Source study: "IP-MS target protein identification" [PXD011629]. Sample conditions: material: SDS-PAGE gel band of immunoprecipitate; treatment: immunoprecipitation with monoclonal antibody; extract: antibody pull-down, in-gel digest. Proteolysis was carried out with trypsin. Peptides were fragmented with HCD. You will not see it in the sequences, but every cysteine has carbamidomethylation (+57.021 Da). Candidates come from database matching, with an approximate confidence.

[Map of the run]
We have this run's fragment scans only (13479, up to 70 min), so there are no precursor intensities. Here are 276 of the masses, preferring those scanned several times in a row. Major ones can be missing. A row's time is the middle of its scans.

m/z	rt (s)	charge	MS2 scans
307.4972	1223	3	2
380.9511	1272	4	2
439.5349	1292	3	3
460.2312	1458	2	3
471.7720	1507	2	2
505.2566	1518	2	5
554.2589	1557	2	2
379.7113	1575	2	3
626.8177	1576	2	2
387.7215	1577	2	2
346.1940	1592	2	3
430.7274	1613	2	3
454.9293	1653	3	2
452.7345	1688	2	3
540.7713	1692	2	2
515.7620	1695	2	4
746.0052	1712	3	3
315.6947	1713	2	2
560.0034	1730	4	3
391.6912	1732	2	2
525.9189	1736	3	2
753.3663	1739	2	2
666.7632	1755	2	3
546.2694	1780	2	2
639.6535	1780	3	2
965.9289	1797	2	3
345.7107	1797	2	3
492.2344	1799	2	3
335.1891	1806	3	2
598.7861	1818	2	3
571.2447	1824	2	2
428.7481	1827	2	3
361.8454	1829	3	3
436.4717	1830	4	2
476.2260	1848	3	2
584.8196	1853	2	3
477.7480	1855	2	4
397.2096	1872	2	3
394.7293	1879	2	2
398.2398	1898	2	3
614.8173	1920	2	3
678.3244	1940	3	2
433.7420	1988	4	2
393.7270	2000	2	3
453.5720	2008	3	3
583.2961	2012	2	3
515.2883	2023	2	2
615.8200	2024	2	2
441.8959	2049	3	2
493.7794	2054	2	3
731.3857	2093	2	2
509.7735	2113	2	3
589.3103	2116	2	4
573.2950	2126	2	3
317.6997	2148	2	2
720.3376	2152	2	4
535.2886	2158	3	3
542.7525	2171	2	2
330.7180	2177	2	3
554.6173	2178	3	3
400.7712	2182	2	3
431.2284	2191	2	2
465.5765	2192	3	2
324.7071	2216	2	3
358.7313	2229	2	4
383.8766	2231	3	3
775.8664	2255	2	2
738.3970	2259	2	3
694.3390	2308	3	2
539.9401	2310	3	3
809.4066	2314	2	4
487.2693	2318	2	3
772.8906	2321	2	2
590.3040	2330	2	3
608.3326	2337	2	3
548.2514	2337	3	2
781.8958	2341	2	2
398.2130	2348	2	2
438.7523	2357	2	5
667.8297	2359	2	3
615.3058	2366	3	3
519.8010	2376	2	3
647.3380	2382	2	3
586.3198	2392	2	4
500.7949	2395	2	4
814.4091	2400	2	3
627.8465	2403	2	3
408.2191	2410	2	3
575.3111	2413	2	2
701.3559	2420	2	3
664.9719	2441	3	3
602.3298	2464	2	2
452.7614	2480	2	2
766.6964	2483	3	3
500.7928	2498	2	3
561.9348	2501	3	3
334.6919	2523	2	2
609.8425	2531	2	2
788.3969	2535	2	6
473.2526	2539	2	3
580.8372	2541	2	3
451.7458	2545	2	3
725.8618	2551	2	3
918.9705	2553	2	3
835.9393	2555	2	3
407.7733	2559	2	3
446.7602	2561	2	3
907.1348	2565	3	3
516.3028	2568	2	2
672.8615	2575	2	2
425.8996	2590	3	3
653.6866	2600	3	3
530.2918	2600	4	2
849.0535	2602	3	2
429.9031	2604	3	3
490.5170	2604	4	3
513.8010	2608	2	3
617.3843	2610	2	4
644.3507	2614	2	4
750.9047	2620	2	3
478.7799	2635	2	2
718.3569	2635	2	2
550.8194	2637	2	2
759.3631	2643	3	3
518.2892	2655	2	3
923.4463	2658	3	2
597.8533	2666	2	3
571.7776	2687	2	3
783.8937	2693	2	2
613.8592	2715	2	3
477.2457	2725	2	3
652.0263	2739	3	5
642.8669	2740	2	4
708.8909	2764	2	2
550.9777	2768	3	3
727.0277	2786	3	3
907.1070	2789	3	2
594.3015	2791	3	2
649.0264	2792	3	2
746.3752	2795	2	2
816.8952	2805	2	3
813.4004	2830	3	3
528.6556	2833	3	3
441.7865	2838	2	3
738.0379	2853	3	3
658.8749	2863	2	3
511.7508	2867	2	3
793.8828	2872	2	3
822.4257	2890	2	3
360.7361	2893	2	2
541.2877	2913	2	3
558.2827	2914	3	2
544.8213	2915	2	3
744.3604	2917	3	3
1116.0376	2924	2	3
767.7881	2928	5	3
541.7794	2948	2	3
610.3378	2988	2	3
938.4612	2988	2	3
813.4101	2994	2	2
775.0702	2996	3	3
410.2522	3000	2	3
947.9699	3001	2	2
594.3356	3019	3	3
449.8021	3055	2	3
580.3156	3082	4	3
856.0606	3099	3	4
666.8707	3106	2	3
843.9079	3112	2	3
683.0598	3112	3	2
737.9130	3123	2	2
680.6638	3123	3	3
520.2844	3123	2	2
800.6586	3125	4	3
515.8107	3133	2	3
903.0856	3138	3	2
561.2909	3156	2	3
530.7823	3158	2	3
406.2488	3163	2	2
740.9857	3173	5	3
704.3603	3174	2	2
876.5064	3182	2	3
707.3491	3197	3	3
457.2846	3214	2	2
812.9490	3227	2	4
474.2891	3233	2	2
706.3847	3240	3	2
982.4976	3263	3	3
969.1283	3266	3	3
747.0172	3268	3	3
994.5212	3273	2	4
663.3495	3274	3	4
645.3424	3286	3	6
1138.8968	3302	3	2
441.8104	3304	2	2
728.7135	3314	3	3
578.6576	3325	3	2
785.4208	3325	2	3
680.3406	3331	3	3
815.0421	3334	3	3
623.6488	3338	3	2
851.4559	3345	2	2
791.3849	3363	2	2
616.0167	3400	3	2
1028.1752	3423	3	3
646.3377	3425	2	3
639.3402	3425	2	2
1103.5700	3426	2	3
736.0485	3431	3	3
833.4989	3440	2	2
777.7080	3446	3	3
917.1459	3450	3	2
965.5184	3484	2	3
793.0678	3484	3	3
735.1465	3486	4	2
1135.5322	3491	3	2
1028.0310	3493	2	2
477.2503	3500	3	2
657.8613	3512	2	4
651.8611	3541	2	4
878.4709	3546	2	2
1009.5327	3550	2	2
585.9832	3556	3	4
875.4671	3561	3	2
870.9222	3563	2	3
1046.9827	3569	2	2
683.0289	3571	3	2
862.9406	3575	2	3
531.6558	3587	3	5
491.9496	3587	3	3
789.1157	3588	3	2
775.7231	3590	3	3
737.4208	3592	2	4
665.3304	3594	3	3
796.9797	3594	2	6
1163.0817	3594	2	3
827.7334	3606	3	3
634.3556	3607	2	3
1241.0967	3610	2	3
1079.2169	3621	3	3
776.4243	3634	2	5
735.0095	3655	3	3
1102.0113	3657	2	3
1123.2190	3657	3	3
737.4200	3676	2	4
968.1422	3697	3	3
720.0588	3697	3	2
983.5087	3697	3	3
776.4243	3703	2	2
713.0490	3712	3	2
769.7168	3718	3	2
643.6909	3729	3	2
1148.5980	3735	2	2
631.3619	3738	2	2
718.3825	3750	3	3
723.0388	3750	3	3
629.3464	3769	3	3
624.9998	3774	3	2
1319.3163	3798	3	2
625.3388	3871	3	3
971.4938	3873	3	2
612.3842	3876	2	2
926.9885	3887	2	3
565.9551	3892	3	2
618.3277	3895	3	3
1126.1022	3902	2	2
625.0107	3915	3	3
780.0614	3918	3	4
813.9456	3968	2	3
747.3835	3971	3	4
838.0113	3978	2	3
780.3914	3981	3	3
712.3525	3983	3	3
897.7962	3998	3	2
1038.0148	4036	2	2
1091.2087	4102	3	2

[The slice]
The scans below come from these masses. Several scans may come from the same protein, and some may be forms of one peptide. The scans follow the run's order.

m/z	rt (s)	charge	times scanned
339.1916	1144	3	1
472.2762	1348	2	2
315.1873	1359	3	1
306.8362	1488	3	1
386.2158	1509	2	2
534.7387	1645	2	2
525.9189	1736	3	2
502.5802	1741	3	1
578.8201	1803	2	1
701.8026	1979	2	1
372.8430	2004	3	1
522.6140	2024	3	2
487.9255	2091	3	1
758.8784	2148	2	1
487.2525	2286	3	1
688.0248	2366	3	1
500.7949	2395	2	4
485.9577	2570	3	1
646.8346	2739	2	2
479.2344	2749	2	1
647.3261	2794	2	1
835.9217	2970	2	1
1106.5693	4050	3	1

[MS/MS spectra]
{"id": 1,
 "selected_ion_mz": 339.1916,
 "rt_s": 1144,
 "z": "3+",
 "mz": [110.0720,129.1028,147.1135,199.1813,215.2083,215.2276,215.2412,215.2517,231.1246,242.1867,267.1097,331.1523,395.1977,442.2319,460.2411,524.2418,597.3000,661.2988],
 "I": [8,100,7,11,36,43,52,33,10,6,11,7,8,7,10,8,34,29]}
Candidates:
1. LIKHEM[Oxidation]TK (confidence 99%)
Explained peaks: 110.0720 [imm(H)], 129.1028 [y1-H2O], 147.1135 [y1], 199.1813 [a2], 331.1523 [y5^2], 395.1977 [y3], 460.2411 [y4-CH4SO], 524.2418 [y4], 597.3000 [y5-CH4SO], 661.2988 [y5]

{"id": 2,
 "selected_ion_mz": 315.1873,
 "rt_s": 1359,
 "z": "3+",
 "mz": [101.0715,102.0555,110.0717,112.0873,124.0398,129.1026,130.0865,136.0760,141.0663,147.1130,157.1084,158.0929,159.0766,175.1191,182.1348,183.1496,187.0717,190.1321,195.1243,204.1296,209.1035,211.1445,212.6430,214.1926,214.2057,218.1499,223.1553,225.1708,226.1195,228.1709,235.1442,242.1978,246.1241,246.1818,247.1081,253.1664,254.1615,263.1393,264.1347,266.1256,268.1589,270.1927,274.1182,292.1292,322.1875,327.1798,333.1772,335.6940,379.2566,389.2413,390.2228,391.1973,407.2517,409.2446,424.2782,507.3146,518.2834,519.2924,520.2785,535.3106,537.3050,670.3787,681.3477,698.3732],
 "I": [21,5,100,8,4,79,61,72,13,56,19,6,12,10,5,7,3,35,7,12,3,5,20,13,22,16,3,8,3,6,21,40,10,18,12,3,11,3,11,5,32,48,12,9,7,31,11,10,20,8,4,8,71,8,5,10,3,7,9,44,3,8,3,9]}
Candidates:
1. RLHQYVK (confidence 99%)
Explained peaks: 101.0715 [imm(Q)], 110.0717 [imm(H)], 112.0873 [imm(R-NH3)], 129.1026 [y1-H2O], 130.0865 [y1-NH3], 136.0760 [imm(Y)], 147.1130 [y1], 195.1243 [b3-H2O^2], 204.1296 [b3^2], 228.1709 [y2-H2O], 235.1442 [YV-CO internal], 242.1978 [a2], 246.1818 [y2], 253.1664 [b2-NH3], 263.1393 [YV internal], 264.1347 [QY-CO internal], 266.1256 [HQ internal], 268.1589 [b4^2], 270.1927 [b2], 292.1292 [QY internal], 379.2566 [a3], 389.2413 [b3-H2O], 390.2228 [b3-NH3], 391.1973 [QYV internal], 407.2517 [b3], 409.2446 [y3], 507.3146 [a4], 518.2834 [b4-NH3], 519.2924 [y4-H2O], 520.2785 [y4-NH3], 535.3106 [b4], 537.3050 [y4], 670.3787 [a5], 681.3477 [b5-NH3], 698.3732 [b5]

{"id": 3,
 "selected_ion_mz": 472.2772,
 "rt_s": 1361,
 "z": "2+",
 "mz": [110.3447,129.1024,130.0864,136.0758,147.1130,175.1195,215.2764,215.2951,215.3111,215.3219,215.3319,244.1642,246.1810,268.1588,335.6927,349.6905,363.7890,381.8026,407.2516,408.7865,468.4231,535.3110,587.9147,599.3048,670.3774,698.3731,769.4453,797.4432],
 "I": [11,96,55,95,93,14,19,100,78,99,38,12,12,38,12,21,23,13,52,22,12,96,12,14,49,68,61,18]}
Same neutral mass as scan 2, at another charge and at about the same time. The peaks in common include scan 2's b3, b4, b4^2, b5, y1 and y2.
Candidates:
1. RLHQYVK (confidence 90%)
Explained peaks: 129.1024 [y1-H2O], 130.0864 [y1-NH3], 136.0758 [imm(Y)], 147.1130 [y1], 246.1810 [y2], 268.1588 [b4^2], 349.6905 [b5^2], 407.2516 [b3], 535.3110 [b4], 670.3774 [a5], 698.3731 [b5], 769.4453 [a6], 797.4432 [b6]

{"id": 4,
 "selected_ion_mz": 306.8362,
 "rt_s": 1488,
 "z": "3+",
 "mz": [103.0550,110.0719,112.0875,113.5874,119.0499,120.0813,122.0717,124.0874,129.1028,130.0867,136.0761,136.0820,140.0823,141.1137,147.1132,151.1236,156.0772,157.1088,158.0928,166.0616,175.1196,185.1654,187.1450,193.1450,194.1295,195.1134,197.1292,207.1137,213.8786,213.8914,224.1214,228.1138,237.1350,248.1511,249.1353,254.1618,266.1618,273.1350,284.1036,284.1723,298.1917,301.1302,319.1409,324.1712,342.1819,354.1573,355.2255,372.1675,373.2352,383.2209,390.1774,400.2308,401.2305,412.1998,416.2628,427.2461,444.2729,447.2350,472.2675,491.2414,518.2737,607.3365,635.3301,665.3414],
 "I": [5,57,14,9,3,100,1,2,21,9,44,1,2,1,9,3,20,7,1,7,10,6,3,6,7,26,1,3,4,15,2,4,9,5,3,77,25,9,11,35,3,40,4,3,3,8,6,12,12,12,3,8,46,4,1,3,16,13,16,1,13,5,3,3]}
Candidates:
1. RPFAYHK (confidence 99%)
Explained peaks: 110.0719 [imm(H)], 112.0875 [imm(R-NH3)], 120.0813 [imm(F)], 129.1028 [y1-H2O], 130.0867 [y1-NH3], 136.0761 [imm(Y)], 147.1132 [y1], 224.1214 [y3^2], 237.1350 [b2-NH3], 254.1618 [b2], 266.1618 [y2-H2O], 273.1350 [YH-CO internal], 284.1723 [y2], 301.1302 [YH internal], 372.1675 [AYH internal], 373.2352 [a3], 383.2209 [b3-H2O], 401.2305 [b3], 444.2729 [a4], 447.2350 [y3], 472.2675 [b4], 518.2737 [y4], 607.3365 [a5], 635.3301 [b5], 665.3414 [y5]

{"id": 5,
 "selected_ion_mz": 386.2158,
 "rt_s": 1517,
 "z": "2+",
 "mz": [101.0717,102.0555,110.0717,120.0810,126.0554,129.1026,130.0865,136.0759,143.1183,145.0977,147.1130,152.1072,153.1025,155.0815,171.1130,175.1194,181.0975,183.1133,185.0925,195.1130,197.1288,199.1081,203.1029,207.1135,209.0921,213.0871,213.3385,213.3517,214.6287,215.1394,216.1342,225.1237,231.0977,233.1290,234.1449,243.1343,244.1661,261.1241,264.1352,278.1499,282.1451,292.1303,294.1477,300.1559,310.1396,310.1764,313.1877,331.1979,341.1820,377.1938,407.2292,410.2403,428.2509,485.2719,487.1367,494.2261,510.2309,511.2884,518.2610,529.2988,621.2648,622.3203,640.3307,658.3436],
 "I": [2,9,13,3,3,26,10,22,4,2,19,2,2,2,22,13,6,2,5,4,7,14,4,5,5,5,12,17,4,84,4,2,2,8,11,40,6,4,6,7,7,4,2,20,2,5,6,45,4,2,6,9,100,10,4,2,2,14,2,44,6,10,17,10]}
Candidates:
1. LETPPSK (confidence 99%)
Explained peaks: 102.0555 [imm(E)], 129.1026 [y1-H2O], 130.0865 [y1-NH3], 147.1130 [y1], 171.1130 [TP-CO internal], 181.0975 [TP-H2O internal], 185.0925 [PS internal], 195.1130 [PP internal], 199.1081 [TP internal], 203.1029 [ET-CO internal], 213.0871 [ET-H2O internal], 214.6287 [y4^2], 215.1394 [a2], 216.1342 [y2-H2O], 225.1237 [b2-H2O], 231.0977 [ET internal], 234.1449 [y2], 243.1343 [b2], 264.1352 [PPS-H2O internal], 282.1451 [PPS internal], 313.1877 [y3-H2O], 331.1979 [y3], 410.2403 [y4-H2O], 428.2509 [y4], 511.2884 [y5-H2O], 529.2988 [y5], 640.3307 [y6-H2O], 658.3436 [y6]

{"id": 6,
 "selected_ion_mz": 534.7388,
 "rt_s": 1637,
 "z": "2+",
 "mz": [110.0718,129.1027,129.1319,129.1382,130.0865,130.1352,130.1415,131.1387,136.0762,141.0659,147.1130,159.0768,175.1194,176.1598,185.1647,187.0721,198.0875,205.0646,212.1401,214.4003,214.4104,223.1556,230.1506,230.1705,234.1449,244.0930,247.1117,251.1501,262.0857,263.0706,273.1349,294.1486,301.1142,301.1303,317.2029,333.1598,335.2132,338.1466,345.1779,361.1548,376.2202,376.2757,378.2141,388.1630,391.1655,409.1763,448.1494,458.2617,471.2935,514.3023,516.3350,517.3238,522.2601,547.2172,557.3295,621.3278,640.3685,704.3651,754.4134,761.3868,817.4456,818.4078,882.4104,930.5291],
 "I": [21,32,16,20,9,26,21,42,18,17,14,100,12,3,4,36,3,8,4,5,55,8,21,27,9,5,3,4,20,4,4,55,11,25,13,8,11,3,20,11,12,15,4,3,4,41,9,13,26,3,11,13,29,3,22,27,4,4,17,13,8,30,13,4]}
Candidates:
1. DAGGM[Oxidation]VIDM[Oxidation]K (confidence 99%)
Explained peaks: 129.1027 [y1-H2O], 130.0865 [y1-NH3], 147.1130 [y1], 159.0768 [a2], 187.0721 [b2], 230.1506 [y2-CH4SO], 244.0930 [b3], 262.0857 [GGM[Oxidation] internal], 294.1486 [y2], 301.1142 [b4], 345.1779 [y3-CH4SO], 361.1548 [GGM[Oxidation]V internal], 391.1655 [y3-H2O], 409.1763 [y3], 448.1494 [b5], 458.2617 [y4-CH4SO], 522.2601 [y4], 547.2172 [b6], 557.3295 [y5-CH4SO], 621.3278 [y5], 704.3651 [y6-CH4SO], 761.3868 [y7-CH4SO], 818.4078 [y8-CH4SO], 882.4104 [y8]

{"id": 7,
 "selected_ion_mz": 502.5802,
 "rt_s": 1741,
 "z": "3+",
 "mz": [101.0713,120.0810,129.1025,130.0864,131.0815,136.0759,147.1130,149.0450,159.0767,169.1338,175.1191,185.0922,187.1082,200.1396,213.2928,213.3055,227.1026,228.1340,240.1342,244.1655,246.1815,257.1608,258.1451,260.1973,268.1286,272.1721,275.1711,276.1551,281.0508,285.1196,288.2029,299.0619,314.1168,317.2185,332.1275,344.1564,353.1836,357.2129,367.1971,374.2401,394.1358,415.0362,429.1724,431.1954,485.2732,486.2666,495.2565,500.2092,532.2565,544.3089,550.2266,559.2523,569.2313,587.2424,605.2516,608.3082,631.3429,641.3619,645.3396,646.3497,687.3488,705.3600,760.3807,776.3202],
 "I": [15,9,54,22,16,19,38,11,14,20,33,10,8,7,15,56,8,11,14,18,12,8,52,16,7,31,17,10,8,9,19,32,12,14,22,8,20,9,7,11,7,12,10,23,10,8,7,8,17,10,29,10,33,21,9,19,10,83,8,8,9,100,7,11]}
Candidates:
1. SAQGSSSPVPSM[Oxidation]VQK (confidence 99%)
Explained peaks: 101.0713 [imm(Q)], 129.1025 [y1-H2O], 130.0864 [y1-NH3], 131.0815 [a2], 147.1130 [y1], 159.0767 [b2], 257.1608 [y2-H2O], 258.1451 [y2-NH3], 275.1711 [y2], 314.1168 [PSM[Oxidation]-H2O internal], 332.1275 [PSM[Oxidation] internal], 344.1564 [b4], 353.1836 [y6^2], 357.2129 [y3-NH3], 374.2401 [y3], 431.1954 [VPSM[Oxidation] internal], 500.2092 [b6-H2O], 544.3089 [y5-CH4SO], 559.2523 [PSM[Oxidation]VQ internal], 587.2424 [b7-H2O], 605.2516 [b7], 608.3082 [y5], 641.3619 [y6-CH4SO], 687.3488 [y6-H2O], 705.3600 [y6]

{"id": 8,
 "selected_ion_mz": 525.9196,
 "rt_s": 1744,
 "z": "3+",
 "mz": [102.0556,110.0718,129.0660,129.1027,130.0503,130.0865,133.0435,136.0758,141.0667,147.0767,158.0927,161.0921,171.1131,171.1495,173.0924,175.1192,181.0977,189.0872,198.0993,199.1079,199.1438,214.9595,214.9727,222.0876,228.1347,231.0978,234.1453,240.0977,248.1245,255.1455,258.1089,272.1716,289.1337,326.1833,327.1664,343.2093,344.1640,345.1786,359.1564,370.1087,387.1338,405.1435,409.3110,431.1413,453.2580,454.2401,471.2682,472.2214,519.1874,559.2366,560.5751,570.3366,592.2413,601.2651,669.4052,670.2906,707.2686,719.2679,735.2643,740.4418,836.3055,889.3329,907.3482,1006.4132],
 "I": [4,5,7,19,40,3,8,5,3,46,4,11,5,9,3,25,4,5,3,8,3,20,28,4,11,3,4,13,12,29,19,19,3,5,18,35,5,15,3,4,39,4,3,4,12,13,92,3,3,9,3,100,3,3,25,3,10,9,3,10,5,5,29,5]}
Candidates:
1. TSCKDDEAVVQAPR (confidence 99%)
Explained peaks: 102.0556 [imm(E)], 133.0435 [imm(C(cam))], 158.0927 [y1-NH3], 161.0921 [a2], 171.1131 [AV internal], 171.1495 [VV-CO internal], 175.1192 [y1], 189.0872 [b2], 199.1438 [VV internal], 228.1347 [VQ internal], 255.1455 [y2-NH3], 272.1716 [y2], 289.1337 [CK internal], 326.1833 [y3-NH3], 343.2093 [y3], 359.1564 [KDD internal], 431.1413 [DDEA internal], 453.2580 [y4-H2O], 454.2401 [y4-NH3], 471.2682 [y4], 519.1874 [CKDD internal], 570.3366 [y5], 592.2413 [b5], 669.4052 [y6], 707.2686 [b6], 740.4418 [y7], 836.3055 [b7], 889.3329 [b8-H2O], 907.3482 [b8], 1006.4132 [b9]

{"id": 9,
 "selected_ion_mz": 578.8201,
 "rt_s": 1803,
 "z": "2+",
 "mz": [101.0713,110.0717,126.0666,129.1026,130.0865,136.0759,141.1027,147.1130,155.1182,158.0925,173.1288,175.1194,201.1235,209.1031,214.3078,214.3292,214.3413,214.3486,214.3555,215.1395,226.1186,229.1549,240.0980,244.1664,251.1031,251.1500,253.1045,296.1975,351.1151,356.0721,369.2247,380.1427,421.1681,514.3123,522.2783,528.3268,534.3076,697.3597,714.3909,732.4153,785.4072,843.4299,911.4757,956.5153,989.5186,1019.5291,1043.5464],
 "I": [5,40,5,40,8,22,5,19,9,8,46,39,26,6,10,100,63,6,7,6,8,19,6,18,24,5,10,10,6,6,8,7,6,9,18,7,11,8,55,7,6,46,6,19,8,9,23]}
Candidates:
1. LSLEGERQPK (confidence 99%)
Explained peaks: 101.0713 [imm(Q)], 129.1026 [y1-H2O], 130.0865 [y1-NH3], 147.1130 [y1], 173.1288 [a2], 201.1235 [b2], 244.1664 [y2], 296.1975 [b3-H2O], 522.2783 [y9^2], 528.3268 [y4], 697.3597 [y6-NH3], 714.3909 [y6], 785.4072 [b7], 843.4299 [y7], 956.5153 [y8], 1043.5464 [y9]

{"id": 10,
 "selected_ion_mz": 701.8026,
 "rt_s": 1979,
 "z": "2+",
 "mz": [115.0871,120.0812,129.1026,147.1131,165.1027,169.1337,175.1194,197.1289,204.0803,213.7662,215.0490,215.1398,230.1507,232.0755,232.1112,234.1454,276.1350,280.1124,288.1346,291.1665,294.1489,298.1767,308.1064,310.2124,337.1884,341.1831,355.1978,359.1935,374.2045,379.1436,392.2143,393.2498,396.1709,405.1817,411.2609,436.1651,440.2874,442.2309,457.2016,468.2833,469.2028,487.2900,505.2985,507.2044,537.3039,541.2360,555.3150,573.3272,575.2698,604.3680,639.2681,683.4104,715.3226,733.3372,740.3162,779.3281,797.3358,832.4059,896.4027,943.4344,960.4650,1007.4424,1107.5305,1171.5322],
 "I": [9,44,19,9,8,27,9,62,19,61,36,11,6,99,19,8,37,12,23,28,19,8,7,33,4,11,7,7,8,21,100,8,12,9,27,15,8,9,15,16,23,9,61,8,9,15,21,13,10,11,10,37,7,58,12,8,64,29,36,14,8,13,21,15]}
Candidates:
1. ACFQVGTSEEM[Oxidation]K (confidence 99%)
Explained peaks: 120.0812 [imm(F)], 129.1026 [y1-H2O], 147.1131 [y1], 204.0803 [a2], 230.1507 [y2-CH4SO], 232.0755 [b2], 294.1489 [y2], 359.1935 [y3-CH4SO], 379.1436 [b3], 405.1817 [y3-H2O], 436.1651 [CFQ internal], 507.2044 [b4], 575.2698 [y5-CH4SO], 639.2681 [y5], 733.3372 [y7-CH4SO], 740.3162 [y6], 779.3281 [y7-H2O], 797.3358 [y7], 832.4059 [y8-CH4SO], 896.4027 [y8], 960.4650 [y9-CH4SO], 1007.4424 [y9-NH3], 1107.5305 [y10-CH4SO], 1171.5322 [y10]

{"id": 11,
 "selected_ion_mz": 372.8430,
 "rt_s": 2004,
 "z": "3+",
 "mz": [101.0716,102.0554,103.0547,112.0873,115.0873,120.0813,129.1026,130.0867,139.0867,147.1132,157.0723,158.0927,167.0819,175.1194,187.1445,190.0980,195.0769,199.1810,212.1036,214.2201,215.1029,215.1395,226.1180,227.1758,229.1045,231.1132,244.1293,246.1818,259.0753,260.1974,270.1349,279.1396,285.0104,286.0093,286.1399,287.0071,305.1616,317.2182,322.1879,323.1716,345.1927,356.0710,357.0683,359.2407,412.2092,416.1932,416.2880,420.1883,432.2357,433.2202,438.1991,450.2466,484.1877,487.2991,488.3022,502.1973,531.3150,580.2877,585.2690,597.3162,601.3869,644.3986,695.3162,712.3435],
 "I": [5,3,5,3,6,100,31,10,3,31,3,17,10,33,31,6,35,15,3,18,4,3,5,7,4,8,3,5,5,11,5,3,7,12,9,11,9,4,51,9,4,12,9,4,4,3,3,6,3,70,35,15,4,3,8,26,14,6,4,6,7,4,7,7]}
Candidates:
1. EM[Oxidation]KDFQFR (confidence 99%)
Explained peaks: 101.0716 [imm(Q)], 102.0554 [a1], 112.0873 [imm(R-NH3)], 120.0813 [imm(F)], 158.0927 [y1-NH3], 175.1194 [y1], 244.1293 [KD internal], 259.0753 [b2-H2O], 305.1616 [y2-NH3], 322.1879 [y2], 412.2092 [y6-NH3^2], 432.2357 [y3-H2O], 433.2202 [y3-NH3], 450.2466 [y3], 502.1973 [b4-H2O], 580.2877 [y4-NH3], 597.3162 [y4], 695.3162 [y5-NH3], 712.3435 [y5]

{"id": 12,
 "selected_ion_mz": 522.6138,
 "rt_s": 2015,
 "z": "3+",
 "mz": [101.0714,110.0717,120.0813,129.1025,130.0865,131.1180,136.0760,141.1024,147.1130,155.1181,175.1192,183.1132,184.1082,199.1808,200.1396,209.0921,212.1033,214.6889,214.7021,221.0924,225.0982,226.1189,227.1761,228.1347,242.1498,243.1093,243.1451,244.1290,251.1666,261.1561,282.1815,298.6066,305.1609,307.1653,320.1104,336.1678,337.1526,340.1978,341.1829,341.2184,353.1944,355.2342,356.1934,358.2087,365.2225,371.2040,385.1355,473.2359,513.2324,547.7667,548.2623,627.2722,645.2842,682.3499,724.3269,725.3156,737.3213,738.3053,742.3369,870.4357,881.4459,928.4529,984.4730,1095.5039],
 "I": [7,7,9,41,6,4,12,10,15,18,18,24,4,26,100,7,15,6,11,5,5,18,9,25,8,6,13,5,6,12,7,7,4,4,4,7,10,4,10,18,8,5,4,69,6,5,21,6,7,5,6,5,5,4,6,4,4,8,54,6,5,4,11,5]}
Candidates:
1. NLLIQNKPGDDPNK (confidence 99%)
Explained peaks: 101.0714 [imm(Q)], 129.1025 [y1-H2O], 130.0865 [y1-NH3], 147.1130 [y1], 184.1082 [PN-CO internal], 199.1808 [LL-CO internal], 200.1396 [a2], 212.1033 [PN internal], 227.1761 [LL internal], 228.1347 [b2], 242.1498 [IQ internal], 243.1093 [QN internal], 243.1451 [y2-H2O], 244.1290 [y2-NH3], 261.1561 [y2], 340.1978 [y3-H2O], 341.1829 [y3-NH3], 341.2184 [b3], 355.2342 [LIQ internal], 356.1934 [IQN internal], 358.2087 [y3], 371.2040 [QNK internal], 385.1355 [PGDD internal], 473.2359 [y4], 547.7667 [y10-H2O^2], 548.2623 [y10-NH3^2], 627.2722 [y6-H2O], 645.2842 [y6], 724.3269 [y7-H2O], 725.3156 [y7-NH3], 742.3369 [y7], 870.4357 [y8], 984.4730 [y9], 1095.5039 [y10-NH3]

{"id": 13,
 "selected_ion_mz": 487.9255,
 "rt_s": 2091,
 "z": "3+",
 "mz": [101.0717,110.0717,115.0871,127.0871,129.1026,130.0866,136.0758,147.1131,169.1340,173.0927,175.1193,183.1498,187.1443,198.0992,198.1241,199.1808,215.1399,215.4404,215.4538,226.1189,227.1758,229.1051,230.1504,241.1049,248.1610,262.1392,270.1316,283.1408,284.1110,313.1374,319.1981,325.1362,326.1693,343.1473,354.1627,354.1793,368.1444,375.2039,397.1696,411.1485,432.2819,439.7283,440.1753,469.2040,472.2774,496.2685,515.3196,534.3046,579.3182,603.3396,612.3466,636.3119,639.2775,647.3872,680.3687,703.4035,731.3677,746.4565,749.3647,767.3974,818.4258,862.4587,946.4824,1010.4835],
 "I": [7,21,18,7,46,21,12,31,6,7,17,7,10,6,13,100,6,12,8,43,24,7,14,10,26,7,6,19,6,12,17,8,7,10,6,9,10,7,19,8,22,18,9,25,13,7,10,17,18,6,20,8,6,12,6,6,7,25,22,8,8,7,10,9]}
Candidates:
1. IIPQGADSTM[Oxidation]LATK (confidence 99%)
Explained peaks: 101.0717 [imm(Q)], 129.1026 [y1-H2O], 130.0866 [y1-NH3], 147.1131 [y1], 199.1808 [a2], 227.1758 [b2], 230.1504 [y2-H2O], 248.1610 [y2], 283.1408 [PQG internal], 319.1981 [y3], 354.1793 [PQGA internal], 432.2819 [y4], 469.2040 [PQGAD internal], 515.3196 [y5-CH4SO], 579.3182 [y5], 680.3687 [y6], 703.4035 [y7-CH4SO], 767.3974 [y7], 818.4258 [y8-CH4SO], 946.4824 [y10-CH4SO], 1010.4835 [y10]

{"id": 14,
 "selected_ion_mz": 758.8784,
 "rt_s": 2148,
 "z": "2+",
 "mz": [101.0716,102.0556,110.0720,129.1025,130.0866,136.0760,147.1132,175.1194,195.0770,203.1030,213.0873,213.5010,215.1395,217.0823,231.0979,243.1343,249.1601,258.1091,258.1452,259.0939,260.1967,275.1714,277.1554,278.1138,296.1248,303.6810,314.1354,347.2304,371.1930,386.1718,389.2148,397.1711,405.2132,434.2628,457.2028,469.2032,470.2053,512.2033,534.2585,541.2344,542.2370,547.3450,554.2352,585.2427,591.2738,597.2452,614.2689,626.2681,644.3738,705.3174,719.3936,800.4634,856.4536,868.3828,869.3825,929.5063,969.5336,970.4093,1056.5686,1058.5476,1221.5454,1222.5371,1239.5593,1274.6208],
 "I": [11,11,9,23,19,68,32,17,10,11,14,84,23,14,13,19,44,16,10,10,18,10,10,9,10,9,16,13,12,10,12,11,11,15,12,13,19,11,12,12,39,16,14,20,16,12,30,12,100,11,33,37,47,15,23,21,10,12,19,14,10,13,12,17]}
Candidates:
1. ETTESLHGDISSLK (confidence 99%)
Explained peaks: 102.0556 [a1], 110.0720 [imm(H)], 129.1025 [y1-H2O], 130.0866 [y1-NH3], 147.1132 [y1], 203.1030 [a2], 213.0873 [b2-H2O], 231.0979 [b2], 260.1967 [y2], 314.1354 [b3-H2O], 347.2304 [y3], 434.2628 [y4], 547.3450 [y5], 719.3936 [y7], 856.4536 [y8], 969.5336 [y9], 970.4093 [b9], 1056.5686 [y10], 1239.5593 [b12-H2O]

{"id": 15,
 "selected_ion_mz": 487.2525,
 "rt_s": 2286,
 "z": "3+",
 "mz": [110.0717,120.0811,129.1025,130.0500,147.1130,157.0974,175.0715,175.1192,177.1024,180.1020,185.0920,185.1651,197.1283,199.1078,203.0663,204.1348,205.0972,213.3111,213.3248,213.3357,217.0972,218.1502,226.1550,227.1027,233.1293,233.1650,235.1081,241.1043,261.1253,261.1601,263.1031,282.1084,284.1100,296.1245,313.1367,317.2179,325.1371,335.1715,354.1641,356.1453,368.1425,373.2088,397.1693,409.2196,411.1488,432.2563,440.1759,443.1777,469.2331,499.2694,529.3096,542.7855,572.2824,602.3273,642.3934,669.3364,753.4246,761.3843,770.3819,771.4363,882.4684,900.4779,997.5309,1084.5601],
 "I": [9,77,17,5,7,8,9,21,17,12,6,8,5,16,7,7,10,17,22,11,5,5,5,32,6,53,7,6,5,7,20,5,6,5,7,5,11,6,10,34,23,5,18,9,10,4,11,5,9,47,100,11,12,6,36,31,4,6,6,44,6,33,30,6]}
Candidates:
1. IFDSPEELPKER (confidence 99%)
Explained peaks: 120.0811 [imm(F)], 157.0974 [SP-CO internal], 175.0715 [DS-CO internal], 175.1192 [y1], 185.0920 [SP internal], 199.1078 [PE-CO internal], 203.0663 [DS internal], 226.1550 [PK internal], 227.1027 [PE internal], 233.1650 [a2], 235.1081 [FD-CO internal], 261.1601 [b2], 263.1031 [FD internal], 356.1453 [PEE internal], 432.2563 [y3], 443.1777 [SPEE internal], 469.2331 [PEEL internal], 499.2694 [y8^2], 529.3096 [y4], 542.7855 [y9^2], 642.3934 [y5], 753.4246 [y6-H2O], 771.4363 [y6], 882.4684 [y7-H2O], 900.4779 [y7], 997.5309 [y8], 1084.5601 [y9]

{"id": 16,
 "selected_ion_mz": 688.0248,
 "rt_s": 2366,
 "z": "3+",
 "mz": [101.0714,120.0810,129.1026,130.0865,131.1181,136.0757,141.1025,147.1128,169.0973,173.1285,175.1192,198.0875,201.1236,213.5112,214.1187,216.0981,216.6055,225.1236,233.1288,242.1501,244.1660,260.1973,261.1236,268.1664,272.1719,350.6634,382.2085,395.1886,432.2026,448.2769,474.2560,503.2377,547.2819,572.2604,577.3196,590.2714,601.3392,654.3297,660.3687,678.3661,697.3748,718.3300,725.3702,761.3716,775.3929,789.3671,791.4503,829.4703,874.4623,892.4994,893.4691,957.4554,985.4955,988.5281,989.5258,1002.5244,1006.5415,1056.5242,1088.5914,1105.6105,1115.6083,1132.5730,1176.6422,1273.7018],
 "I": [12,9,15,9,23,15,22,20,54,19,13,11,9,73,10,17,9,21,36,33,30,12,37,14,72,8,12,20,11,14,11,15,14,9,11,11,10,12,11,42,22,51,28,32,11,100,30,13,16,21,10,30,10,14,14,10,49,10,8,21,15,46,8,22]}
Candidates:
1. RQM[Oxidation]ASQAPAVNTLTESTLK (confidence 99%)
Explained peaks: 101.0714 [imm(Q)], 129.1026 [y1-H2O], 130.0865 [y1-NH3], 141.1025 [AP-CO internal], 147.1128 [y1], 169.0973 [AP internal], 198.0875 [SQ-H2O internal], 214.1187 [VN internal], 216.0981 [SQ internal], 216.6055 [b3^2], 260.1973 [y2], 268.1664 [PAV internal], 350.6634 [b6-H2O^2], 382.2085 [PAVN internal], 395.1886 [b7^2], 432.2026 [b3], 448.2769 [y4], 503.2377 [b4], 572.2604 [b5-H2O], 577.3196 [y5], 590.2714 [b5], 654.3297 [b6-CH4SO], 678.3661 [y6], 718.3300 [b6], 725.3702 [b7-CH4SO], 761.3716 [a7], 789.3671 [b7], 791.4503 [y7], 892.4994 [y8], 957.4554 [b9], 988.5281 [y9-H2O], 989.5258 [y9-H2O 13C], 1006.5415 [y9], 1056.5242 [b10], 1088.5914 [y10-NH3], 1105.6105 [y10], 1176.6422 [y11], 1273.7018 [y12]

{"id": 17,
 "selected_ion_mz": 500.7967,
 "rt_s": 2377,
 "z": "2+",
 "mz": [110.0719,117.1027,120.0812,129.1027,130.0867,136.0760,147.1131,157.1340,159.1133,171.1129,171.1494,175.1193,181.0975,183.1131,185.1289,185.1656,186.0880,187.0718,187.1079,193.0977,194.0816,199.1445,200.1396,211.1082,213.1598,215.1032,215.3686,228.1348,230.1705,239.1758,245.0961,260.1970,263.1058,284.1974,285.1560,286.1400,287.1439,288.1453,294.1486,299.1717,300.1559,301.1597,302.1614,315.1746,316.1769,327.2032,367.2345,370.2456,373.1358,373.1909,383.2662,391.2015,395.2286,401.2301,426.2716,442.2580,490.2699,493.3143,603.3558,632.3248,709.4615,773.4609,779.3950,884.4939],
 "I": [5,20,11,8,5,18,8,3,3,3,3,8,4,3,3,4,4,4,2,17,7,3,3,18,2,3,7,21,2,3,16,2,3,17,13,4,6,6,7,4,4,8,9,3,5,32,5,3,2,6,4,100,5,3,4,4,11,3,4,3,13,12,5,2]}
Candidates:
1. VQGLLVPM[Oxidation]K (confidence 99%)
Explained peaks: 129.1027 [y1-H2O], 130.0867 [y1-NH3], 147.1131 [y1], 200.1396 [a2], 211.1082 [b2-NH3], 228.1348 [b2], 284.1974 [GLL internal], 285.1560 [b3], 294.1486 [y2], 299.1717 [QGL internal], 327.2032 [y3-CH4SO], 373.1909 [y3-H2O], 383.2662 [GLLV internal], 391.2015 [y3], 426.2716 [y4-CH4SO], 490.2699 [y4], 493.3143 [b5-H2O], 603.3558 [y5], 709.4615 [y7-CH4SO], 773.4609 [y7], 884.4939 [y8-NH3]

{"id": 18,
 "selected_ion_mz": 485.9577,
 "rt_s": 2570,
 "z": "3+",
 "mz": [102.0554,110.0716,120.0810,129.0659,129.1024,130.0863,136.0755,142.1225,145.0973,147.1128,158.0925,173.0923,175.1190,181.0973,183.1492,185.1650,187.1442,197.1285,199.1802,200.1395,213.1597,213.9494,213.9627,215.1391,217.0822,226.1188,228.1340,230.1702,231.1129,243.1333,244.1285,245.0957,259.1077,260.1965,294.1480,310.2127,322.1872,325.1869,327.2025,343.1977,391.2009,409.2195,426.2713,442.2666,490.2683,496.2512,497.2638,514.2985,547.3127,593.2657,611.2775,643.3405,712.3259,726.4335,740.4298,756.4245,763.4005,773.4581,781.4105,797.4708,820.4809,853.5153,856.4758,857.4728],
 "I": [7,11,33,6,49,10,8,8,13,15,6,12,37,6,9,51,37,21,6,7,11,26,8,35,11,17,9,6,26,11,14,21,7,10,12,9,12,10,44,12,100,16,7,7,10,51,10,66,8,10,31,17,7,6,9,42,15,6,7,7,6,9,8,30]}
Relative to scan 17, the neutral mass is about 455.27 Da heavier. Recurring here: scan 17's y1, y2, y3, y4 and y7. Moved by the same mass: that scan's b3 to 740.4298 (b7 here).
Candidates:
1. IVDKVQGLLVPM[Oxidation]K (confidence 99%)
Explained peaks: 129.1024 [y1-H2O], 130.0863 [y1-NH3], 147.1128 [y1], 185.1650 [a2], 213.1597 [b2], 294.1480 [y2], 310.2127 [LVP internal], 327.2025 [y3-CH4SO], 343.1977 [VDK internal], 391.2009 [y3], 426.2713 [y4-CH4SO], 442.2666 [VDKV internal], 490.2683 [y4], 740.4298 [b7], 773.4581 [y7], 853.5153 [b8]

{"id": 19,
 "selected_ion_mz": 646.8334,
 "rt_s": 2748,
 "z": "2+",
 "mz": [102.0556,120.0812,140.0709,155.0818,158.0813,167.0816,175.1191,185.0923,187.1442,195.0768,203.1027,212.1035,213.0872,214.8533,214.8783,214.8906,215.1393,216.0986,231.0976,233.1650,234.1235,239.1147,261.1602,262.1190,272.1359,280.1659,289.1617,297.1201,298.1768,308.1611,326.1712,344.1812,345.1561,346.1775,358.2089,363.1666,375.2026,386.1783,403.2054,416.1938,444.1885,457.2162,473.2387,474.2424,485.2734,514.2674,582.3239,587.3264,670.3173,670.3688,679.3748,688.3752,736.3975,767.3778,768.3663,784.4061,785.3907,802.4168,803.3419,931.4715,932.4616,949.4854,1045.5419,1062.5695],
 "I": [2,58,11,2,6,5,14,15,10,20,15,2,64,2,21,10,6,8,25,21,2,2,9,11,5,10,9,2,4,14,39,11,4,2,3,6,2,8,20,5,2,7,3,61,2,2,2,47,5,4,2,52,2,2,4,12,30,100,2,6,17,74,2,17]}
Candidates:
1. ETLFNTLANNR (confidence 99%)
Explained peaks: 102.0556 [a1], 120.0812 [imm(F)], 175.1191 [y1], 187.1442 [TL-CO internal], 203.1027 [a2], 213.0872 [b2-H2O], 215.1393 [TL internal], 216.0986 [NT internal], 231.0976 [b2], 233.1650 [LF-CO internal], 234.1235 [FN-CO internal], 261.1602 [LF internal], 262.1190 [FN internal], 272.1359 [y2-NH3], 289.1617 [y2], 326.1712 [b3-H2O], 344.1812 [b3], 345.1561 [FNT-H2O internal], 363.1666 [FNT internal], 375.2026 [LFN internal], 386.1783 [y3-NH3], 403.2054 [y3], 457.2162 [y4-NH3], 473.2387 [b4-H2O], 474.2424 [y4], 587.3264 [y5], 670.3688 [y6-H2O], 688.3752 [y6], 784.4061 [y7-H2O], 785.3907 [y7-NH3], 802.4168 [y7], 931.4715 [y8-H2O], 932.4616 [y8-NH3], 949.4854 [y8], 1045.5419 [y9-NH3], 1062.5695 [y9]

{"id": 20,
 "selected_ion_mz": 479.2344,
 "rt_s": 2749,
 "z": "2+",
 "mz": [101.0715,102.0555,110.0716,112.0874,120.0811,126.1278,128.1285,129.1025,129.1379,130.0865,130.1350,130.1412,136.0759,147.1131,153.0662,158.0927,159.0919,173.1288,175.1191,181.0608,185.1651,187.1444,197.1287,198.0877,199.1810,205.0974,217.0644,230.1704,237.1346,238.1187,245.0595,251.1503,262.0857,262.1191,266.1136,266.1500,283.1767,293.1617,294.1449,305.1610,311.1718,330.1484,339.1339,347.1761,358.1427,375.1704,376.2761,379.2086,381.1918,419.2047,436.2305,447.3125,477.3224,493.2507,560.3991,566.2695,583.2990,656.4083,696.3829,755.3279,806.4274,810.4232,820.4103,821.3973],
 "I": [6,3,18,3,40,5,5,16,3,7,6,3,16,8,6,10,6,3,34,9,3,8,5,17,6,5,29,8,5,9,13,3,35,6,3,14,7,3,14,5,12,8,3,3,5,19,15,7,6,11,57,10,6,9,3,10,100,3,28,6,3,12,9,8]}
Candidates:
1. M[Oxidation]NIFGGFR (confidence 99%)
Explained peaks: 112.0874 [imm(R-NH3)], 120.0811 [imm(F)], 158.0927 [y1-NH3], 175.1191 [y1], 198.0877 [b2-CH4SO], 205.0974 [FG internal], 245.0595 [b2-NH3], 262.0857 [b2], 262.1191 [FGG internal], 305.1610 [y2-NH3], 311.1718 [b3-CH4SO], 347.1761 [a3], 358.1427 [b3-NH3], 375.1704 [b3], 379.2086 [y3], 419.2047 [y4-NH3], 436.2305 [y4], 566.2695 [y5-NH3], 583.2990 [y5], 696.3829 [y6], 810.4232 [y7]

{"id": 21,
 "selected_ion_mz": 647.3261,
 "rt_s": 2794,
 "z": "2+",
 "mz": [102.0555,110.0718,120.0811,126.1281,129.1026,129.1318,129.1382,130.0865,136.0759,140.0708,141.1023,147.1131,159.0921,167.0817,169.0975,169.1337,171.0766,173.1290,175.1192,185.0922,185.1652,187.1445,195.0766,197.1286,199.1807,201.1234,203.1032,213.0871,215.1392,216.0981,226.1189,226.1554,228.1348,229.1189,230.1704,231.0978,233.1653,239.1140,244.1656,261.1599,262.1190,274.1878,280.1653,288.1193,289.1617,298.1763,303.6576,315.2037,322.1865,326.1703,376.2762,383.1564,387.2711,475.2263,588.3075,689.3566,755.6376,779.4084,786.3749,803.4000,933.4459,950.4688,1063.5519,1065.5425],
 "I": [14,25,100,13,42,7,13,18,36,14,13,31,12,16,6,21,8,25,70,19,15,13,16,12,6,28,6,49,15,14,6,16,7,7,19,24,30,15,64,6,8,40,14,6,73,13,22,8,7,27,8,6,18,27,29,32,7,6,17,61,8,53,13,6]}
Relative to scan 19, the neutral mass is about 0.99 Da heavier. The peaks in common include scan 19's b2, y1 and y2. Shifted by that mass: scan 19's y4 to 475.2263, y5 to 588.3075, y6 to 689.3566, y7 to 803.4000, y8 to 950.4688.
Candidates:
1. ETLFNTLAN[Deamidated]NR (confidence 90%)
2. ETLFNTLANN[Deamidated]R (confidence 5%)
The peaks do not settle the modification site.
Explained peaks (top candidate): 102.0555 [a1], 120.0811 [imm(F)], 175.1192 [y1], 187.1445 [TL-CO internal], 197.1286 [TL-H2O internal], 203.1032 [a2], 213.0871 [b2-H2O], 215.1392 [TL internal], 216.0981 [NT internal], 231.0978 [b2], 233.1653 [LF-CO internal], 261.1599 [LF internal], 262.1190 [FN internal], 289.1617 [y2], 326.1703 [b3-H2O], 475.2263 [y4], 588.3075 [y5], 689.3566 [y6], 786.3749 [y7-NH3], 803.4000 [y7], 933.4459 [y8-NH3], 950.4688 [y8], 1063.5519 [y9]

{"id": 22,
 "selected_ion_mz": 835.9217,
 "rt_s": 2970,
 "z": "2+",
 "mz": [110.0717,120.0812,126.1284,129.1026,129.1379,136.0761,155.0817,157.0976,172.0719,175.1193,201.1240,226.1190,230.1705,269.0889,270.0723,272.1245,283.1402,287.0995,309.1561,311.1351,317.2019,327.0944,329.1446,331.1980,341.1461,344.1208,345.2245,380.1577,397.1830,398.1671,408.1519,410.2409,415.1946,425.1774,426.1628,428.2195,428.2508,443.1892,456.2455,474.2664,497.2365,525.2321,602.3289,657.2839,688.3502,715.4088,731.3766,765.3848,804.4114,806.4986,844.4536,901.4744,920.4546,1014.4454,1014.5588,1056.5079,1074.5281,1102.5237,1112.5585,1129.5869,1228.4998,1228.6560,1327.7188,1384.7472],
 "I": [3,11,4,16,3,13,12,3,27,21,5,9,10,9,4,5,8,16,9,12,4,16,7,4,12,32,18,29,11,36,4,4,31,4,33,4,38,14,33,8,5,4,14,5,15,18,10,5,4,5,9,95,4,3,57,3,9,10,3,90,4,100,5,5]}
Candidates:
1. NGDGVVDIGELQEGLR (confidence 99%)
Explained peaks: 129.1026 [GV-CO internal], 157.0976 [GV internal], 172.0719 [b2], 175.1193 [y1], 269.0889 [b3-H2O], 270.0723 [b3-NH3], 272.1245 [DGV internal], 287.0995 [b3], 327.0944 [b4-NH3], 329.1446 [GDGV internal], 344.1208 [b4], 345.2245 [y3], 415.1946 [a5], 425.1774 [b5-H2O], 426.1628 [b5-NH3], 443.1892 [b5], 474.2664 [y4], 525.2321 [b6-NH3], 602.3289 [y5], 657.2839 [b7], 715.4088 [y6], 844.4536 [y7], 901.4744 [y8], 1014.5588 [y9], 1112.5585 [y10-NH3], 1129.5869 [y10], 1228.6560 [y11], 1327.7188 [y12], 1384.7472 [y13]

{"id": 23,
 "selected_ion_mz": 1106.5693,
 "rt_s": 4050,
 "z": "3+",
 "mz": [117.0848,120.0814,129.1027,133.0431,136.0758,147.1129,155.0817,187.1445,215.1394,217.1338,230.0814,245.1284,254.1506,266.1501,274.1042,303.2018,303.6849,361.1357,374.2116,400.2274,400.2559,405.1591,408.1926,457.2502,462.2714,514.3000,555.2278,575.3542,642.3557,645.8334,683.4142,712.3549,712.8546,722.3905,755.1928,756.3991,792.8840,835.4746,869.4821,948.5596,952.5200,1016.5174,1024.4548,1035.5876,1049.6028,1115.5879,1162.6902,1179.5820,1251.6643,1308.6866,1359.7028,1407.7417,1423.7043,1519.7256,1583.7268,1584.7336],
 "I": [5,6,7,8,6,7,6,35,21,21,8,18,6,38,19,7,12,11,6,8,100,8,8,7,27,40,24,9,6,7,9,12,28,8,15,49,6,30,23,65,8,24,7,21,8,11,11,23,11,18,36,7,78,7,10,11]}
Candidates:
1. TLPPAPVLM[Oxidation]LLSTDGVLCPFYM[Oxidation]INQNPGVK (confidence 90%)
Explained peaks: 120.0814 [imm(F)], 129.1027 [y1-H2O], 133.0431 [imm(C(cam))], 136.0758 [imm(Y)], 147.1129 [y1], 155.0817 [PG internal], 187.1445 [a2], 215.1394 [b2], 217.1338 [PF-CO internal], 245.1284 [PF internal], 254.1506 [PGV internal], 266.1501 [PPA internal], 274.1042 [TDG internal], 303.2018 [y3], 361.1357 [STDG internal], 374.2116 [LM[Oxidation]L internal], 400.2559 [y4], 405.1591 [CPF internal], 408.1926 [PFY internal], 457.2502 [PVLM[Oxidation] internal], 462.2714 [b5-H2O], 514.3000 [y5], 555.2278 [PFYM[Oxidation] internal], 575.3542 [PPAPVL internal], 642.3557 [y6], 683.4142 [PVLM[Oxidation]LL internal], 712.3549 [y12^2], 756.3991 [y7], 869.4821 [y8], 952.5200 [y9-CH4SO], 1016.5174 [y9], 1049.6028 [b10], 1115.5879 [y10-CH4SO], 1162.6902 [b11], 1179.5820 [y10], 1359.7028 [y12-CH4SO], 1423.7043 [y12], 1519.7256 [y13-CH4SO], 1583.7268 [y13], 1584.7336 [y13 13C]

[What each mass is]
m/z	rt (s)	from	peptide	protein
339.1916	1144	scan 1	LIKHEM[Oxidation]TK	MPC1
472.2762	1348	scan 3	RLHQYVK	NUP214
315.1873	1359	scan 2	RLHQYVK	NUP214
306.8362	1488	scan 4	RPFAYHK	NUP214
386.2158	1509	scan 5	LETPPSK	NUP214
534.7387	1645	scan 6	DAGGM[Oxidation]VIDM[Oxidation]K	NUP214
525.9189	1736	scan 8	TSCKDDEAVVQAPR	NUP214
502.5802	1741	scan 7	SAQGSSSPVPSM[Oxidation]VQK	NUP214
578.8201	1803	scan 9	LSLEGERQPK	NUP214
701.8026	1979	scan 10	ACFQVGTSEEM[Oxidation]K	NUP214
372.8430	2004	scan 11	EM[Oxidation]KDFQFR	NUP214
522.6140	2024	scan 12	NLLIQNKPGDDPNK	NUP214
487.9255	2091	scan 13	IIPQGADSTM[Oxidation]LATK	NUP214
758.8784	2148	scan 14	ETTESLHGDISSLK	NUP214
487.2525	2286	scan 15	IFDSPEELPKER	NUP214
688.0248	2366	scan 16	RQM[Oxidation]ASQAPAVNTLTESTLK	NUP214
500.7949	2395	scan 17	VQGLLVPM[Oxidation]K	NUP214
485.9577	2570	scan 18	IVDKVQGLLVPM[Oxidation]K	NUP214
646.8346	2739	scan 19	ETLFNTLANNR	NUP214
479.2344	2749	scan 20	M[Oxidation]NIFGGFR	SLC25A24
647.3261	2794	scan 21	ETLFNTLAN[Deamidated]NR (site uncertain)	NUP214
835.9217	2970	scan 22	NGDGVVDIGELQEGLR	SLC25A24
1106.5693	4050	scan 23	TLPPAPVLM[Oxidation]LLSTDGVLCPFYM[Oxidation]INQNPGVK	NUP214

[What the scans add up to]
- Scans 2, 3, 4, 5, 6, 7, 8, 9, 10, 11, 12, 13, 14, 15, 16, 17, 18, 19, 21 and 23: 18 peptides of Nuclear pore complex protein Nup214 (NUP214, P35658, Homo sapiens). These scans cover residues 13-20, 27-38, 66-92, 137-143, 147-156, 382-411, 420-429, 651-665, 727-738, 756-769, 816-822, 855-865, 1001-1014, 1060-1073, 1099-1117 and 1310-1316 of its 2090 residues.
- Scans 20 and 22: 2 peptides of Mitochondrial adenyl nucleotide antiporter SLC25A24 (SLC25A24, Q6NUK1, Homo sapiens). These scans cover residues 34-49 and 232-239 of its 477 residues.